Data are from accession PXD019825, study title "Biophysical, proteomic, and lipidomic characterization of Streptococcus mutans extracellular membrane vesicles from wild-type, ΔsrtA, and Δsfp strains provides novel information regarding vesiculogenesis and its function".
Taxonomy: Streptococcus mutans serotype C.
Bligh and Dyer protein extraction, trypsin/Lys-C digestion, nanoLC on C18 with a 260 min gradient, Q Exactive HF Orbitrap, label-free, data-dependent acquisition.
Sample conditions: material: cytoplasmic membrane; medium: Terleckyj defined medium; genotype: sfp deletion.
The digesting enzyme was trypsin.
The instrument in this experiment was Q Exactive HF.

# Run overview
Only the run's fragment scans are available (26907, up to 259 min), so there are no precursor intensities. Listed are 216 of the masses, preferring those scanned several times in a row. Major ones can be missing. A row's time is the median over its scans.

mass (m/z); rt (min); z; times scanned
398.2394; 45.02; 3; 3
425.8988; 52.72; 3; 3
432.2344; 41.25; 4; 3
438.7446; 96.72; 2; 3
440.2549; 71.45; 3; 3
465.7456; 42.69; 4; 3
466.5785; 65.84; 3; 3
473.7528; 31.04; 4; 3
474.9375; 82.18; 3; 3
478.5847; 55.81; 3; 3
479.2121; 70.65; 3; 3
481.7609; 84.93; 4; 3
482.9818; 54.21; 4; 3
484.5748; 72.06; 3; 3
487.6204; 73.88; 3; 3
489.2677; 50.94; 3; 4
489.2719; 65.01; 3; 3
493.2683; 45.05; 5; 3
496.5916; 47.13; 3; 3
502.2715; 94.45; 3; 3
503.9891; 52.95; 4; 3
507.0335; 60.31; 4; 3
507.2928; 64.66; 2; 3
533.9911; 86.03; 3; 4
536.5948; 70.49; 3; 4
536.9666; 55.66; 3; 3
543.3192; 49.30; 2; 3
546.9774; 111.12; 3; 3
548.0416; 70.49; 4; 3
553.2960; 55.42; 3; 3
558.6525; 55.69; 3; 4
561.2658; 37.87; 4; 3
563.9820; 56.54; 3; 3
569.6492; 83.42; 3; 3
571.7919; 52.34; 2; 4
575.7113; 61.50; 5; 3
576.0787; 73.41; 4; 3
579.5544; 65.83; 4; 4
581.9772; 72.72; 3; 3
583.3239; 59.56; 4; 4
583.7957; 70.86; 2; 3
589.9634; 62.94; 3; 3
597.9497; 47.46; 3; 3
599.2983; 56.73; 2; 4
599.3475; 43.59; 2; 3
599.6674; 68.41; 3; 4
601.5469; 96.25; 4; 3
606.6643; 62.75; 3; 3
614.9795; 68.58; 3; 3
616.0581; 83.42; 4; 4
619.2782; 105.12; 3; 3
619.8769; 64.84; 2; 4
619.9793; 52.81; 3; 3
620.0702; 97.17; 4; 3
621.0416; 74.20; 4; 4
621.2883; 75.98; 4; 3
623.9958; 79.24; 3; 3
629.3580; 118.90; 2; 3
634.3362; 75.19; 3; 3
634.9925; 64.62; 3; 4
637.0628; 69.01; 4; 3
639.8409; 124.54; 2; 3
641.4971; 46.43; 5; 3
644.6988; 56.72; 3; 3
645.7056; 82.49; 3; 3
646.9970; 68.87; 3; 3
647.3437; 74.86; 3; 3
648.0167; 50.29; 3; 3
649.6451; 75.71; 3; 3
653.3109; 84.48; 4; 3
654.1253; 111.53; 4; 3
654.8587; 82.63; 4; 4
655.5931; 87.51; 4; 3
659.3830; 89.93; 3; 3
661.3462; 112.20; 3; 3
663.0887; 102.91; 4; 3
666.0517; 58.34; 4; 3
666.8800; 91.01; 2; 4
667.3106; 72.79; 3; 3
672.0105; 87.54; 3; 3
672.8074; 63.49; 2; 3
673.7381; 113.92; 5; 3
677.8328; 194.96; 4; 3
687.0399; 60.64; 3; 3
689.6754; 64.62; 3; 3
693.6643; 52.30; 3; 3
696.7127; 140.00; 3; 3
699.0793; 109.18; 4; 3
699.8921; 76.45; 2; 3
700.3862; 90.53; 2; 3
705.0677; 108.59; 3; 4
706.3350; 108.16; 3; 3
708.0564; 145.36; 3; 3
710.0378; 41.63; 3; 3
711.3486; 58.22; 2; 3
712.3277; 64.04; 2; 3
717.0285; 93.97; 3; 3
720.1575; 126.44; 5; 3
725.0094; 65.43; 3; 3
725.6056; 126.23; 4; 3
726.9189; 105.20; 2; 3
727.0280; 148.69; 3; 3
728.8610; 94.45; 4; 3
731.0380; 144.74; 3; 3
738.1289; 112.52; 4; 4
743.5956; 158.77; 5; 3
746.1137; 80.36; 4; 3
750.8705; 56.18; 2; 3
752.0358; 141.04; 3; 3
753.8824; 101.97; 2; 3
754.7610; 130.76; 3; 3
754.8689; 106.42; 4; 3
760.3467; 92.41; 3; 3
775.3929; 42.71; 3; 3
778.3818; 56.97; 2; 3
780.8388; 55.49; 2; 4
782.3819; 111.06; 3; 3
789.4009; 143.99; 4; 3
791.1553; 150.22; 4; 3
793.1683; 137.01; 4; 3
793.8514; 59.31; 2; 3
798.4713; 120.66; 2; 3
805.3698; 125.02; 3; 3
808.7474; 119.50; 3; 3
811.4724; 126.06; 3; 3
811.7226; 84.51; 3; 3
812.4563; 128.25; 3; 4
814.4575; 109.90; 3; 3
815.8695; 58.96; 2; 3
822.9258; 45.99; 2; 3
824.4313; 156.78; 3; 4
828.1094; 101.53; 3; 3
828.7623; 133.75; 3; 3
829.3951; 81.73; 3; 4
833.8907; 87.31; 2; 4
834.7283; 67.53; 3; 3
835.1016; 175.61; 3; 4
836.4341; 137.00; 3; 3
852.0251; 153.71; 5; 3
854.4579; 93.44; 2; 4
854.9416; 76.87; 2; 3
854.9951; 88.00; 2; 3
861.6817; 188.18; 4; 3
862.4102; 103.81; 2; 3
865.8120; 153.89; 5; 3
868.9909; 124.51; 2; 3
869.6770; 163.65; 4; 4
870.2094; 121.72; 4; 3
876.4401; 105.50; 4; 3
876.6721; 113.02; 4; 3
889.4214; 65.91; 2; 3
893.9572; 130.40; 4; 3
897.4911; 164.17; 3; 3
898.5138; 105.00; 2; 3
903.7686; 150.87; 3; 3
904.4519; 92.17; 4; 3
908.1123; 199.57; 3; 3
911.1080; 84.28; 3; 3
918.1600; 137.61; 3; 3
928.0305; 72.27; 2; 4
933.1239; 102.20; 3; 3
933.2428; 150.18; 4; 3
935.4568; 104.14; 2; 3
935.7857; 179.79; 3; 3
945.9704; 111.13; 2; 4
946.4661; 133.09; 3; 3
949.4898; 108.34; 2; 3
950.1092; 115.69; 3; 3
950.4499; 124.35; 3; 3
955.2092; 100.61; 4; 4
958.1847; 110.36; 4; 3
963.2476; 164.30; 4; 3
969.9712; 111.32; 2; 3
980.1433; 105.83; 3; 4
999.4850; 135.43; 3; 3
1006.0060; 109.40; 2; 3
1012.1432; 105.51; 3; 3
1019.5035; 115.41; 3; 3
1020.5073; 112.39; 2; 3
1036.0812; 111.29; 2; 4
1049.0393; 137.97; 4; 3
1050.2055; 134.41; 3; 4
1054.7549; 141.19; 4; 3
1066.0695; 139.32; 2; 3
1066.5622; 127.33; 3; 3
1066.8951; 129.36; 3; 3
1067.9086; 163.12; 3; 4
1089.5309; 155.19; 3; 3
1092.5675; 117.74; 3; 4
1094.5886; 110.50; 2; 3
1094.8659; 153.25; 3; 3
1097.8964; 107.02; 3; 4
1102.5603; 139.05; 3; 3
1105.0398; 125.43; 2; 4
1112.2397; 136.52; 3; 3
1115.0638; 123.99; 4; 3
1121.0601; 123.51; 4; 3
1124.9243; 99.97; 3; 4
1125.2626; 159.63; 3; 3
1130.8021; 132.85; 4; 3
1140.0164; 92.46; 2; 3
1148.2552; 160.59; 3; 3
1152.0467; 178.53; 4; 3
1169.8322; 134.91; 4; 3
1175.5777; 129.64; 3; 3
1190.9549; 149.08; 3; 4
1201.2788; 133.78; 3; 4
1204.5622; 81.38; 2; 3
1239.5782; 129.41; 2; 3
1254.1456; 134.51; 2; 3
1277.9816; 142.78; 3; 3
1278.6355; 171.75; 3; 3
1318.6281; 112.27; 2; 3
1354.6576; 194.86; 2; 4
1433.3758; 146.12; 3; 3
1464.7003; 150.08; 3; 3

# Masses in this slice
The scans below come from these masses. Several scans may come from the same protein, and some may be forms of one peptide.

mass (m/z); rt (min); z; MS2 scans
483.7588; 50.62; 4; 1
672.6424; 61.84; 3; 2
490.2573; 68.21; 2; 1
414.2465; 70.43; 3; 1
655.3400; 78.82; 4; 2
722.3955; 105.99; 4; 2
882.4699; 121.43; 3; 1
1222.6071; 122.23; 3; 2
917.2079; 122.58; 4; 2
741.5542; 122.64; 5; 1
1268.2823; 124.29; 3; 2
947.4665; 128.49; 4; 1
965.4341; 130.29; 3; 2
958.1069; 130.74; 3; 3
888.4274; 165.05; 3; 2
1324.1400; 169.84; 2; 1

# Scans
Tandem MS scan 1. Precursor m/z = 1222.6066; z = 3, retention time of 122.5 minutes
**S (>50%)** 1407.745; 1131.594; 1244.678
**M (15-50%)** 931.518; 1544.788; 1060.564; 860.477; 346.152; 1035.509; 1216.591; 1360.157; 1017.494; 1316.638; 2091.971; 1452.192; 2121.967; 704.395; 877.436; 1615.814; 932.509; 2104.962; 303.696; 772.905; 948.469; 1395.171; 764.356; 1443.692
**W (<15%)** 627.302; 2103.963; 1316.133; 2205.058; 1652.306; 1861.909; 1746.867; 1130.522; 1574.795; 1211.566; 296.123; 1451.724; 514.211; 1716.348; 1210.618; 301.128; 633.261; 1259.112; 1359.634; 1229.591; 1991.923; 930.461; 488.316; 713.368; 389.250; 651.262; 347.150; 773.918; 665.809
First choice: HPETGEIIASPDTLITEDMAHYIAEAGVSEVTIR
Estimated confidence: 0.99
Labelled peaks: 301.128 HY internal | 346.152 b3-H2O | 389.250 y3 | 488.316 y4 | 514.211 PETGE internal | 633.261 b6-H2O | 651.262 b6 | 665.809 b13-H2O(2+) | 704.395 y6 | 764.356 b7 | 772.905 y14(2+) | 860.477 y8 | 877.436 b8 | 930.461 b9-H2O | 931.518 y9 | 948.469 b9 | 1017.494 b10-H2O | 1035.509 b10 | 1060.564 y10 | 1131.594 y11 | 1211.566 b22(2+) | 1216.591 precursor-H2O(3+) | 1229.591 b12-H2O | 1244.678 y12 | 1259.112 b23-H2O(2+) | 1316.133 y24(2+) | 1316.638 y24(2+) 13C | 1359.634 y25(2+) | 1395.171 y26(2+) | 1407.745 y13 | 1443.692 b14-H2O | 1451.724 y27(2+) | 1544.788 y14 | 1574.795 b15 | 1615.814 y15 | 1716.348 y32(2+) | 1746.867 y16 | 1861.909 y17 | 2091.971 y19 | 2103.963 b20-H2O | 2104.962 b20-H2O 13C | 2121.967 b20 | 2205.058 y20

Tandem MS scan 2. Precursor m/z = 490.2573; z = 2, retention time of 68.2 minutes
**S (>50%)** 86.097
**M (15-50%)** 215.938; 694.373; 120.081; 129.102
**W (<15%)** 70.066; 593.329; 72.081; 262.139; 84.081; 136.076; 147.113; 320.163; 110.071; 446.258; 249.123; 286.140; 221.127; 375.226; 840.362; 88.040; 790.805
First choice: DGLTFALDK
Estimated confidence: 0.99
Labelled peaks: 84.081 immonium K-NH3 | 86.097 immonium L/I | 88.040 a1 | 120.081 immonium F | 129.102 y1-H2O | 147.113 y1 | 221.127 TF-CO internal | 249.123 TF internal | 262.139 y2 | 286.140 b3 | 375.226 y3 | 446.258 y4 | 593.329 y5 | 694.373 y6

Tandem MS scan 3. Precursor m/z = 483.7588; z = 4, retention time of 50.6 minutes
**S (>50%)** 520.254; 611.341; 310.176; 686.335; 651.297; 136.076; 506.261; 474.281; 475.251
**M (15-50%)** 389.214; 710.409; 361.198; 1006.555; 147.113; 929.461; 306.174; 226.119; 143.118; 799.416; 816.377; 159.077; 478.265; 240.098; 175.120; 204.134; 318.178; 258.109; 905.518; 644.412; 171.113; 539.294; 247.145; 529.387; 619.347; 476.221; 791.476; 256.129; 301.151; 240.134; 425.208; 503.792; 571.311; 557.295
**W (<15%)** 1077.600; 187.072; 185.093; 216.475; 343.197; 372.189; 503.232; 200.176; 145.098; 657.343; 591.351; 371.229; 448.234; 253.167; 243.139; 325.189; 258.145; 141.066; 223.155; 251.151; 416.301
First choice: KVDYIAANKIEYVDYK
Estimated confidence: 0.99
Labelled peaks: 136.076 immonium Y | 147.113 y1 | 200.176 a2 | 310.176 y2 | 325.189 b3-H2O | 343.197 b3 | 371.229 KIE internal | 425.208 y3 | 478.265 a4 | 506.261 b4 | 591.351 a5 | 619.347 b5 | 657.343 y11(2+) | 816.377 y6 | 929.461 y7
Likely co-fragmented peptide: DAEKLEIMMANGK [z=3] - 187.072 b2 | 204.134 y2 | 318.178 y3 | 389.214 y4 | 520.254 y5 | 557.295 b5 | 651.297 y6 | 686.335 b6 | 799.416 b7

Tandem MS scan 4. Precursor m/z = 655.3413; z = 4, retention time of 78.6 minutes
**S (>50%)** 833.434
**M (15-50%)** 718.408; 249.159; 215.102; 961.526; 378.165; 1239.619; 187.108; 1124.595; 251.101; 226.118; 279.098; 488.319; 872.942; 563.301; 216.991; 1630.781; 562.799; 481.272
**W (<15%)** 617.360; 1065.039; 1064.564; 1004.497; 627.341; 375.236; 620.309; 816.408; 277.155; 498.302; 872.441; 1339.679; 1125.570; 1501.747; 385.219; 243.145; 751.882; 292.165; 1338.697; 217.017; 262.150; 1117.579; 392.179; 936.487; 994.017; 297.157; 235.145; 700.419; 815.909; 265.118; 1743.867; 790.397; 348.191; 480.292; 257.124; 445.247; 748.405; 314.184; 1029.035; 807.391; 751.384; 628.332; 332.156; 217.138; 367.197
First choice: VDYIAANKIEYVDYKDTELLSR
Estimated confidence: 0.99
Labelled peaks: 187.108 a2 | 215.102 b2 | 243.145 NK internal | 249.159 YI-CO internal | 251.101 DY-CO internal | 257.124 AAN internal | 262.150 y2 | 277.155 YI internal | 279.098 DY internal | 292.165 YK internal | 314.184 ANK internal | 348.191 YIA internal | 375.236 y3 | 378.165 b3 | 385.219 AANK internal | 392.179 DYI internal | 481.272 y8(2+) | 488.319 y4 | 562.799 y9(2+) | 563.301 y9(2+) 13C | 617.360 y5 | 620.309 y10(2+) | 718.408 y6 | 751.384 y12(2+) | 751.882 y12(2+) 13C | 807.391 y13-NH3(2+) | 815.909 y13(2+) | 816.408 y7-NH3 | 833.434 y7 | 872.441 y14(2+) | 872.942 y14(2+) 13C | 936.487 y15(2+) | 961.526 y8 | 1029.035 y17(2+) | 1064.564 y18(2+) | 1117.579 b10 | 1124.595 y9 | 1239.619 y10 | 1338.697 y11 | 1501.747 y12 | 1630.781 y13 | 1743.867 y14

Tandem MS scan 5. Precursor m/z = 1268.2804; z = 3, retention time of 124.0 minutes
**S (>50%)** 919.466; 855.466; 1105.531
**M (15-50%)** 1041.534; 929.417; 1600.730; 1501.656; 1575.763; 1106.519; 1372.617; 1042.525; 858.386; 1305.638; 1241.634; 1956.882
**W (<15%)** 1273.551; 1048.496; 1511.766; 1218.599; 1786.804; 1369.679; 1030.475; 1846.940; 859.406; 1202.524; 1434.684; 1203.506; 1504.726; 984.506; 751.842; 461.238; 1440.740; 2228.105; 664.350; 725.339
First choice: HC(+57.02)YGINLATGDAVEVGEAVGTIAAQSIGEPGTQLTM(+15.99)R
Estimated confidence: 0.99
Labelled peaks: 664.350 y5 | 855.466 y8-CH4SO | 858.386 b7 | 919.466 y8 | 929.417 b8 | 984.506 y9-CH4SO | 1030.475 b9 | 1048.496 y9 | 1105.531 y10 | 1202.524 b11 | 1218.599 y11 | 1241.634 y12-CH4SO | 1273.551 b12 | 1305.638 y12 | 1369.679 b28-NH3(2+) | 1372.617 b13 | 1440.740 y14-CH4SO | 1501.656 b14 | 1504.726 y14 | 1511.766 y15-CH4SO | 1575.763 y15 | 1600.730 b15 | 1786.804 b17 | 1846.940 y18 | 1956.882 b19 | 2228.105 b22

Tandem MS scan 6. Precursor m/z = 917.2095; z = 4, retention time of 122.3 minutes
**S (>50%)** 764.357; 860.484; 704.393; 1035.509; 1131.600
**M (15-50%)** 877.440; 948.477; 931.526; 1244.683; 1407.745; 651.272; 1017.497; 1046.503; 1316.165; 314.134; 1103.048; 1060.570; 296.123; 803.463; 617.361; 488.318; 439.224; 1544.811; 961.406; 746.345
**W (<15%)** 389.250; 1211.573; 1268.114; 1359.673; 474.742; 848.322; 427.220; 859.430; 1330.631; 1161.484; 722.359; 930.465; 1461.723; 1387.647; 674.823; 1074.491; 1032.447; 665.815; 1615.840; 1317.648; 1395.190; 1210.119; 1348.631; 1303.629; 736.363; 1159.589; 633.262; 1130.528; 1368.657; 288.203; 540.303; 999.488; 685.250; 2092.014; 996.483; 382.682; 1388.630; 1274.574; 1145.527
Same neutral mass as scan 1, at another charge and at about the same time. Shared peaks include scan 1's y10, y11, y12, y13, y14, y15, y19 and y26(2+).
First choice: HPETGEIIASPDTLITEDMAHYIAEAGVSEVTIR
Estimated confidence: 0.99
Labelled peaks: 288.203 y2 | 296.123 PDT-H2O internal | 314.134 PDT internal | 382.682 b7(2+) | 389.250 y3 | 427.220 PDTL internal | 439.224 b8(2+) | 474.742 b9(2+) | 488.318 y4 | 540.303 PDTLI internal | 617.361 y5 | 633.262 b6-H2O | 651.272 b6 | 665.815 b13-H2O(2+) | 674.823 b13(2+) | 704.393 y6 | 722.359 b14-H2O(2+) | 736.363 a7 | 746.345 b7-H2O | 764.357 b7 | 803.463 y7 | 859.430 b8-H2O | 860.484 y8 | 877.440 b8 | 930.465 y26(3+) | 931.526 y9 | 948.477 b9 | 1017.497 b10-H2O | 1035.509 b10 | 1046.503 y19(2+) | 1060.570 y10 | 1103.048 y20(2+) | 1131.600 y11 | 1159.589 y21(2+) | 1210.119 y22(2+) | 1211.573 b22(2+) | 1244.683 y12 | 1268.114 b23(2+) | 1303.629 b24(2+) | 1316.165 y24(2+) | 1330.631 b13-H2O | 1348.631 b13 | 1359.673 y25(2+) | 1395.190 y26(2+) | 1407.745 y13 | 1461.723 b14 | 1544.811 y14 | 1615.840 y15 | 2092.014 y19

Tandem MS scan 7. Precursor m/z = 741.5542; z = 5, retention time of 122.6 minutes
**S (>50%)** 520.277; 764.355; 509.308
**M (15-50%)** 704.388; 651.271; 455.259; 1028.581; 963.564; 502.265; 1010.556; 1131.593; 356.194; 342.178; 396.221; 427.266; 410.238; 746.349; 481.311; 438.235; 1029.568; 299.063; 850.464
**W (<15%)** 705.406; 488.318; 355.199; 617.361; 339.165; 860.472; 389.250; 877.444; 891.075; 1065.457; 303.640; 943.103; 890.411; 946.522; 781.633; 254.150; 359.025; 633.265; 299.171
First choice: HPETGEIIASPDTLITEDMAHYIAEAGVSEVTIR with a calcium ion in place of two protons (+37.947 Da) (unlocalised)
Estimated confidence: 0.40
Labelled peaks: 389.250 y3 | 488.318 y4 | 617.361 y5 | 633.265 b6-H2O | 651.271 b6 | 704.388 y6 | 746.349 b7-H2O | 764.355 b7 | 860.472 y8 | 877.444 b8 | 890.411 y24(3+) | 943.103 y26(3+) | 1065.457 y19(2+) | 1131.593 y11

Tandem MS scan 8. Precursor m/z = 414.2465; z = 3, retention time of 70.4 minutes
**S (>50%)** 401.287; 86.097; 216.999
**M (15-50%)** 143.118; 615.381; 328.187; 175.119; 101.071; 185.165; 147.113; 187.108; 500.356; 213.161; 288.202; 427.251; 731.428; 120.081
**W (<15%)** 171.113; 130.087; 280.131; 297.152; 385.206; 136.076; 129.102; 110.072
First choice: LVDVAQDVIIR
Estimated confidence: 0.99
Labelled peaks: 86.097 immonium L/I | 101.071 immonium Q | 143.118 VA-CO internal | 171.113 VA internal | 175.119 y1 | 185.165 a2 | 213.161 b2 | 288.202 y2 | 328.187 b3 | 385.206 VDVA internal | 401.287 y3 | 427.251 b4 | 500.356 y4 | 615.381 y5

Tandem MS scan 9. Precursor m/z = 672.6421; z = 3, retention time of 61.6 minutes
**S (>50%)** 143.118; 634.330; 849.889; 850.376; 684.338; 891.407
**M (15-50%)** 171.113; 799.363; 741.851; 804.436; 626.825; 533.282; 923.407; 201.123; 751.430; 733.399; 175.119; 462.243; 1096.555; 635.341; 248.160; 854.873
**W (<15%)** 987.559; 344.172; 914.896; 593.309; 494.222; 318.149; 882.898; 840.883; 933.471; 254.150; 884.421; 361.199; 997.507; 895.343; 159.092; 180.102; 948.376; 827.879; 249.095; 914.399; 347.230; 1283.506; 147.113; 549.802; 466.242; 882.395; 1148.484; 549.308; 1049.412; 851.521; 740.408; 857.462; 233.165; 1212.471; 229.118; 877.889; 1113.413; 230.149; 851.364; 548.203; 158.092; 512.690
First choice: GLM(+15.99)TDDDRYEAVTATWR
Estimated confidence: 0.99
Labelled peaks: 143.118 a2 | 158.092 y1-NH3 | 159.092 immonium W | 171.113 b2 | 175.119 y1 | 201.123 VT internal | 254.150 b3-CH4SO | 318.149 b3 | 344.172 y2-NH3 | 361.199 y2 | 462.243 y3 | 533.282 y4 | 626.825 y10(2+) | 634.330 y5 | 684.338 y11(2+) | 733.399 y6 | 741.851 y12(2+) | 799.363 y13(2+) | 804.436 y7 | 840.883 y14-H2O(2+) | 849.889 y14(2+) | 891.407 y15-CH4SO(2+) | 914.399 y15-H2O(2+) | 914.896 y15-NH3(2+) | 923.407 y15(2+) | 933.471 y8 | 1148.484 b10-CH4SO

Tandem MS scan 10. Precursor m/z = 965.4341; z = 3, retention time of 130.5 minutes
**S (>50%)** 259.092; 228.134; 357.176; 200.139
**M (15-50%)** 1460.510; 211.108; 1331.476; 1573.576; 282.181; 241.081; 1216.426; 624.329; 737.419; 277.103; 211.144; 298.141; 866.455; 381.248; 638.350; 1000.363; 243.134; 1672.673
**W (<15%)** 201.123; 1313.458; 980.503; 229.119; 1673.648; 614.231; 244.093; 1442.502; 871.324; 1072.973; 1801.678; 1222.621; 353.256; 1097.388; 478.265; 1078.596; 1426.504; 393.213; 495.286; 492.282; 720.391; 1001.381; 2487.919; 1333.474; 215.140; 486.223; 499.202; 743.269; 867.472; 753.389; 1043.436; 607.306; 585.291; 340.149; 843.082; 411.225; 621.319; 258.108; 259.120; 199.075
First choice: NLEPLAVNEIEVIEDSEEQEDTVEE + a sodium ion in place of a proton (+21.982 Da) (site open)
Estimated confidence: 0.90
Labelled peaks: 200.139 a2 | 201.123 TV internal | 211.108 b2-NH3 | 211.144 PL internal | 215.140 LE-CO internal | 228.134 b2 | 229.119 EV internal | 243.134 LE internal | 244.093 NE internal | 258.108 EQ internal | 259.092 y2-H2O | 277.103 y2 | 282.181 PLA internal | 340.149 b3-NH3 | 357.176 b3 | 381.248 PLAV internal | 411.225 EPLA internal | 614.231 y5 | 621.319 b6-NH3 | 624.329 PLAVNE internal | 638.350 b6 | 720.391 b7-NH3 | 737.419 b7 | 743.269 y6 | 871.324 y7 | 980.503 b9 | 1000.363 y8 | 1216.426 y10 | 1222.621 b11 | 1313.458 y11-H2O | 1331.476 y11 | 1442.502 y12-H2O | 1460.510 y12 | 1573.576 y13 | 1672.673 y14 | 1801.678 y15

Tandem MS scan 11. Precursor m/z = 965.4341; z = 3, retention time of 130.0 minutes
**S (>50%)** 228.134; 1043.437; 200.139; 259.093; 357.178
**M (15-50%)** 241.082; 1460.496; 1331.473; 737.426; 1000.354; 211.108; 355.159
First choice: NLEPLAVNEIEVIEDSEEQEDTVEE plus a sodium ion in place of a proton (+21.982 Da), site not determined
Estimated confidence: 0.40
Labelled peaks: 200.139 a2 | 211.108 b2-NH3 | 228.134 b2 | 259.093 y2-H2O | 357.178 b3 | 737.426 b7 | 1000.354 y8 | 1331.473 y11 | 1460.496 y12

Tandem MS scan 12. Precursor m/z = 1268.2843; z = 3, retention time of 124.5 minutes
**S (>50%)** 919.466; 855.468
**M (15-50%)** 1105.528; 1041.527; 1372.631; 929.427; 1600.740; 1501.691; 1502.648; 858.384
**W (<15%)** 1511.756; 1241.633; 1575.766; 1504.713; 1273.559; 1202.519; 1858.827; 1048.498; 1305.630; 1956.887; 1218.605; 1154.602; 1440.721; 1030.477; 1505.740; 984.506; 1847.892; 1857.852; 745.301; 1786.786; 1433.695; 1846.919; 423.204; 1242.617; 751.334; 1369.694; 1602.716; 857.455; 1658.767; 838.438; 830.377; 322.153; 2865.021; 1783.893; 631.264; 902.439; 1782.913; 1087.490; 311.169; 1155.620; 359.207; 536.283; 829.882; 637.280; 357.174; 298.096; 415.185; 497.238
Same precursor as scan 5. Recurring here: that scan's y8, y9, y10, y11, y12, y14, y15 and y18.
First choice: HC(+57.02)YGINLATGDAVEVGEAVGTIAAQSIGEPGTQLTM(+15.99)R
Estimated confidence: 0.99
Labelled peaks: 298.096 b2 | 322.153 y2 | 357.174 VGEA internal | 423.204 y3 | 536.283 y4 | 631.264 b5 | 637.280 b12(2+) | 745.301 b6 | 751.334 b14(2+) | 855.468 y8-CH4SO | 858.384 b7 | 902.439 y8-NH3 | 919.466 y8 | 929.427 b8 | 984.506 y9-CH4SO | 1030.477 b9 | 1041.527 y10-CH4SO | 1048.498 y9 | 1087.490 b10 | 1105.528 y10 | 1154.602 y11-CH4SO | 1202.519 b11 | 1218.605 y11 | 1273.559 b12 | 1305.630 y12 | 1369.694 y13-CH4SO | 1372.631 b13 | 1433.695 y13 | 1501.691 b14 | 1504.713 y14 | 1575.766 y15 | 1600.740 b15 | 1782.913 y18-CH4SO | 1786.786 b17 | 1846.919 y18 | 1857.852 b18 | 1956.887 b19

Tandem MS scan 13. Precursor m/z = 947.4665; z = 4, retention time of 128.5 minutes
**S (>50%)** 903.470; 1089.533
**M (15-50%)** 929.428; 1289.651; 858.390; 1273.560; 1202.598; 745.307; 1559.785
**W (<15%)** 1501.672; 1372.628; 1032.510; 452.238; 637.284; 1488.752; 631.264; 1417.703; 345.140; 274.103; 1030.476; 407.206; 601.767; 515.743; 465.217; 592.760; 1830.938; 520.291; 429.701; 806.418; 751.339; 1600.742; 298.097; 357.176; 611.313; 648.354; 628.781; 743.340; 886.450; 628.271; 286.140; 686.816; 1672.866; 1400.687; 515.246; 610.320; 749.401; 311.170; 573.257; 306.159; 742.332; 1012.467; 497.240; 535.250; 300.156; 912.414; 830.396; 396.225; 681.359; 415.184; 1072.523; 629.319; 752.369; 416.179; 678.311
Compared with scan 5, the neutral mass is about 15.98 Da lighter. Recurring here: that scan's b7, b8, b9, b12, b13, b14 and b15. Moved by the same mass: that scan's y5 to 648.354, y8 to 903.470, y9 to 1032.510, y10 to 1089.533, y12 to 1289.651.
First choice: HC(+57.02)YGINLATGDAVEVGEAVGTIAAQSIGEPGTQLTMR
Estimated confidence: 0.99
Labelled peaks: 274.103 TGD internal | 286.140 DAV internal | 298.097 b2 | 300.156 AVE internal | 306.159 y2 | 345.140 ATGD internal | 357.176 VGEA internal | 407.206 y3 | 415.184 DAVE internal | 429.701 b7(2+) | 452.238 y8(2+) | 465.217 b8(2+) | 515.743 b9(2+) | 520.291 y4 | 535.250 b10-H2O(2+) | 592.760 b11-H2O(2+) | 601.767 b11(2+) | 631.264 b5 | 637.284 b12(2+) | 648.354 y5 | 678.311 b13-NH3(2+) | 686.816 b13(2+) | 742.332 b14-H2O(2+) | 745.307 b6 | 749.401 y6 | 751.339 b14(2+) | 806.418 y7 | 830.396 a7 | 858.390 b7 | 886.450 y8-NH3 | 903.470 y8 | 929.428 b8 | 1012.467 b9-H2O | 1030.476 b9 | 1032.510 y9 | 1089.533 y10 | 1273.560 b12 | 1289.651 y12 | 1372.628 b13 | 1400.687 y13-NH3 | 1417.703 y13 | 1488.752 y14 | 1501.672 b14 | 1559.785 y15 | 1600.742 b15 | 1672.866 y16 | 1830.938 y18

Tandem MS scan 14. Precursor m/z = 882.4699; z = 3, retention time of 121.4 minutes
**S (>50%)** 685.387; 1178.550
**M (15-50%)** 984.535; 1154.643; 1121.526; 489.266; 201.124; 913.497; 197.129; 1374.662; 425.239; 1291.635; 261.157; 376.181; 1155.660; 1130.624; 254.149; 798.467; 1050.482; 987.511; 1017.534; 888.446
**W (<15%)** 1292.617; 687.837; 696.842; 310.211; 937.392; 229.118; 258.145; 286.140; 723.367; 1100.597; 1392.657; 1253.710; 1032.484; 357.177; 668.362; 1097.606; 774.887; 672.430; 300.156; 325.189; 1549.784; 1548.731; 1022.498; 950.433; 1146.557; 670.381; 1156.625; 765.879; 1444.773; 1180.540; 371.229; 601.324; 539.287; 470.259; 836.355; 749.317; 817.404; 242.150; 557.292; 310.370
First choice: DLGYYHSTLAGLTVGIADIPVIDNK
Estimated confidence: 0.99
Labelled peaks: 197.129 PV internal | 201.124 a2 | 229.118 b2 | 242.150 LAG internal | 258.145 a3 | 261.157 y2 | 286.140 b3 | 300.156 IAD internal | 310.211 IPV internal | 357.177 GIAD internal | 371.229 GLTV internal | 376.181 y3 | 425.239 DIPV internal | 489.266 y4 | 668.362 y6-NH3 | 685.387 y6 | 687.837 b13-H2O(2+) | 696.842 b13(2+) | 749.317 b6 | 765.879 b15-H2O(2+) | 774.887 b15(2+) | 798.467 y7 | 836.355 b7 | 913.497 y8 | 937.392 b8 | 984.535 y9 | 1022.498 a9 | 1032.484 b9-H2O | 1050.482 b9 | 1097.606 y10 | 1121.526 b10 | 1154.643 y11 | 1178.550 b11 | 1253.710 y12 | 1291.635 b12 | 1374.662 b13-H2O | 1392.657 b13

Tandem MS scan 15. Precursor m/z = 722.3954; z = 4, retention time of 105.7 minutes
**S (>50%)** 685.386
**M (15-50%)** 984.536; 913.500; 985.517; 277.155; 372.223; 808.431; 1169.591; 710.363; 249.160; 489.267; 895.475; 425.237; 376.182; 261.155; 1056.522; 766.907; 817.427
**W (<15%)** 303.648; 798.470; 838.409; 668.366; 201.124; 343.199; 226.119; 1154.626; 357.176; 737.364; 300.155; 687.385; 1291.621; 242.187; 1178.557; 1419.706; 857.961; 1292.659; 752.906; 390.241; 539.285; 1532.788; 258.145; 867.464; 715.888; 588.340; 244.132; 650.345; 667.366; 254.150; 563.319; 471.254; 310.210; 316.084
Compared with scan 14, this peptide measures about 241.16 Da heavier. Shared peaks include scan 14's y2, y3, y4, y6, y7, y8, y9 and y11. Moved by the same mass, divided by the ion's charge: scan 14's b11 to 1419.706 (b13 here), b12 to 1532.788 (b14 here), b13(2+) to 817.427 (b15(2+) here), b15(2+) to 895.475 (b17(2+) here).
First choice: LKDLGYYHSTLAGLTVGIADIPVIDNK
Estimated confidence: 0.99
Labelled peaks: 201.124 TV internal | 242.187 b2 | 244.132 y2-NH3 | 258.145 TVG internal | 261.155 y2 | 300.155 IAD internal | 310.210 IPV internal | 343.199 y6(2+) | 357.176 GIAD internal | 376.182 y3 | 425.237 DIPV internal | 471.254 y4-H2O | 489.267 y4 | 539.285 PVIDN internal | 588.340 y5 | 667.366 y6-H2O | 668.366 y6-NH3 | 685.386 y6 | 710.363 b13(2+) | 766.907 b14(2+) | 798.470 y7 | 808.431 b15-H2O(2+) | 817.427 b15(2+) | 857.961 b16-H2O(2+) | 895.475 b17(2+) | 913.500 y8 | 984.536 y9 | 1154.626 y11 | 1419.706 b13 | 1532.788 b14
Likely co-fragmented peptide: YLLAFTSFMPQK [z=2] - 277.155 b2 | 372.223 y3 | 390.241 b3 | 737.364 y6 | 838.409 y7 | 1056.522 y9

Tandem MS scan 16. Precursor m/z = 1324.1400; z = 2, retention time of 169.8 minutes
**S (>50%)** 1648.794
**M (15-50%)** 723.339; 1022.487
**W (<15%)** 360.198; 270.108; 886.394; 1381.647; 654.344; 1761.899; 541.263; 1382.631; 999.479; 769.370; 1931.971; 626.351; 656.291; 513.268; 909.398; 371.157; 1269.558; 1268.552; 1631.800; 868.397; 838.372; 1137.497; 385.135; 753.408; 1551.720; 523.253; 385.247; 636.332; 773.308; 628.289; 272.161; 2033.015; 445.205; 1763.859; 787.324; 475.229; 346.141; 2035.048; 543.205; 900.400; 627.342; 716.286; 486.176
First choice: VMDPGDTGLLPGILMDIADFTDANR
Estimated confidence: 0.99
Labelled peaks: 270.108 DPG internal | 272.161 TGL internal | 346.141 b3 | 360.198 y3 | 371.157 PGDT internal | 385.135 DPGD internal | 475.229 y4 | 541.263 PGDTGL internal | 716.286 b7 | 723.339 y6 | 773.308 b8 | 838.372 y7 | 868.397 b9-H2O | 886.394 b9 | 909.398 y8 | 999.479 b10 | 1022.487 y9 | 1137.497 y10 | 1268.552 y11 | 1269.558 y11 13C | 1381.647 y12 | 1551.720 y14 | 1631.800 y15-NH3 | 1648.794 y15 | 1761.899 y16 | 1931.971 y18 | 2033.015 y19

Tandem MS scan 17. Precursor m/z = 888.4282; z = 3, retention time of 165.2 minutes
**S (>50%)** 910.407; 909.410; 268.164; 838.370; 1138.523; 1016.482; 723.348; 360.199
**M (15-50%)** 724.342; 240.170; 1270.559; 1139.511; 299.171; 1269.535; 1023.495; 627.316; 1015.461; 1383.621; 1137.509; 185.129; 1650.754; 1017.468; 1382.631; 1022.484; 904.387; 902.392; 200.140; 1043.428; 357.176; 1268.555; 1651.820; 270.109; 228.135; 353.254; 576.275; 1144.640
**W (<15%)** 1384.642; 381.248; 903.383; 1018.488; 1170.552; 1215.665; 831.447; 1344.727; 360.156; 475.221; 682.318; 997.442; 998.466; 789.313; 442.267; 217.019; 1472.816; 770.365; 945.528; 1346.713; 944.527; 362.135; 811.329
Compared with scan 16, this peptide measures about 16.00 Da heavier. The peaks in common include that scan's y3, y4, y6, y7, y8, y9, y10 and y11. Shifted by that mass: scan 16's b3 to 362.135, b8 to 789.313, b9 to 902.392, b10 to 1015.461.
First choice: VM(+15.99)DPGDTGLLPGILMDIADFTDANR
Estimated confidence: 0.99
Labelled peaks: 268.164 LPG internal | 270.109 DPG internal | 360.156 LMD internal | 360.199 y3 | 362.135 b3 | 381.248 GLLP internal | 475.221 y4 | 576.275 y5 | 627.316 PGILMD internal | 682.318 y12-H2O(2+) | 723.348 y6 | 789.313 b8 | 838.370 y7 | 902.392 b9 | 909.410 y8 | 910.407 y8 13C | 1015.461 b10 | 1022.484 y9 | 1137.509 y10 | 1268.555 y11

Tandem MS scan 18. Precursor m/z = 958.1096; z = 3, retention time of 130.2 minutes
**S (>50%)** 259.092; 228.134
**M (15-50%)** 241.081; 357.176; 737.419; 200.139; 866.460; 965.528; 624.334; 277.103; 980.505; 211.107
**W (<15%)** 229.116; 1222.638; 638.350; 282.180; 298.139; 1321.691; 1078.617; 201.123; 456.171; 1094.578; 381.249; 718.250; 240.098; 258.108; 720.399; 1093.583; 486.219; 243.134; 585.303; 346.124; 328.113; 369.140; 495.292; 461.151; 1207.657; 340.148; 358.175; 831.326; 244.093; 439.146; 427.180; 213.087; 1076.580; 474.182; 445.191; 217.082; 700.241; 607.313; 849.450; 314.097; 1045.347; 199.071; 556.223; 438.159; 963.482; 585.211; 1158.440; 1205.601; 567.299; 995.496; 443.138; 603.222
Against scan 10, this peptide measures about 21.97 Da lighter. Shared peaks include scan 10's b2, b3, b6, b7, b9, b11 and y2.
First choice: NLEPLAVNEIEVIEDSEEQEDTVEE
Estimated confidence: 0.90
Labelled peaks: 199.071 SE-H2O internal | 200.139 a2 | 201.123 TV internal | 211.107 b2-NH3 | 217.082 SE internal | 228.134 b2 | 229.116 EV internal | 240.098 EQ-H2O internal | 243.134 LE internal | 244.093 NE internal | 258.108 EQ internal | 259.092 y2-H2O | 277.103 y2 | 282.180 PLA internal | 328.113 SEE-H2O internal | 340.148 b3-NH3 | 346.124 SEE internal | 357.176 b3 | 381.249 PLAV internal | 445.191 IEDS internal | 461.151 EDSE internal | 474.182 SEEQ internal | 486.219 NEIE internal | 495.292 PLAVN internal | 624.334 PLAVNE internal | 638.350 b6 | 720.399 b7-NH3 | 737.419 b7 | 963.482 b9-NH3 | 980.505 b9 | 1093.583 b10 | 1094.578 b10 13C | 1205.601 b11-NH3 | 1222.638 b11 | 1321.691 b12

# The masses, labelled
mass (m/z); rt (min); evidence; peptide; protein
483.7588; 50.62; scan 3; KVDYIAANKIEYVDYK; rpsR
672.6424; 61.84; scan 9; GLM(+15.99)TDDDRYEAVTATWR; rpoC
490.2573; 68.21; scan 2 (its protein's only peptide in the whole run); DGLTFALDK; S1 RNA-binding domain-containing protein (A0AAX1K3U7) (rests on one peptide)
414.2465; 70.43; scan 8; LVDVAQDVIIR; rpoC
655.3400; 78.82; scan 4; VDYIAANKIEYVDYKDTELLSR; rpsR
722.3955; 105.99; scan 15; LKDLGYYHSTLAGLTVGIADIPVIDNK; rpoC
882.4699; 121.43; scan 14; DLGYYHSTLAGLTVGIADIPVIDNK; rpoC
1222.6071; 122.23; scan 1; HPETGEIIASPDTLITEDMAHYIAEAGVSEVTIR; rpoC
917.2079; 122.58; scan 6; HPETGEIIASPDTLITEDMAHYIAEAGVSEVTIR; rpoC
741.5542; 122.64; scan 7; HPETGEIIASPDTLITEDMAHYIAEAGVSEVTIR and a calcium ion in place of two protons (+37.947 Da), position not fixed by the fragments (only a guess); rpoC, if the peptide is right
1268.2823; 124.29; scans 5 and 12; HC(+57.02)YGINLATGDAVEVGEAVGTIAAQSIGEPGTQLTM(+15.99)R; rpoC
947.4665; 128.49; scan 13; HC(+57.02)YGINLATGDAVEVGEAVGTIAAQSIGEPGTQLTMR; rpoC
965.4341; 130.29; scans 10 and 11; NLEPLAVNEIEVIEDSEEQEDTVEE and a sodium ion in place of a proton (+21.982 Da), position not fixed by the fragments; rpoC
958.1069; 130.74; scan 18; NLEPLAVNEIEVIEDSEEQEDTVEE; rpoC
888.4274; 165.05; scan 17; VM(+15.99)DPGDTGLLPGILMDIADFTDANR; rpoC
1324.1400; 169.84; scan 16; VMDPGDTGLLPGILMDIADFTDANR; rpoC

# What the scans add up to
- Scans 1, 5, 6, 8, 9, 10, 12, 13, 14, 15, 16, 17 and 18: 8 peptides of DNA-directed RNA polymerase subunit beta' (rpoC, Q8DS47). These scans cover residues 644-670, 691-707, 805-815, 855-888, 902-938, 1083-1107 and 1185-1209 of its 1209 residues. Scans 7 and 11 may belong here too.
- Scans 3 and 4: 2 peptides of Small ribosomal subunit protein bS18 (rpsR, P66474). These scans cover residues 14-36 of its 79 residues.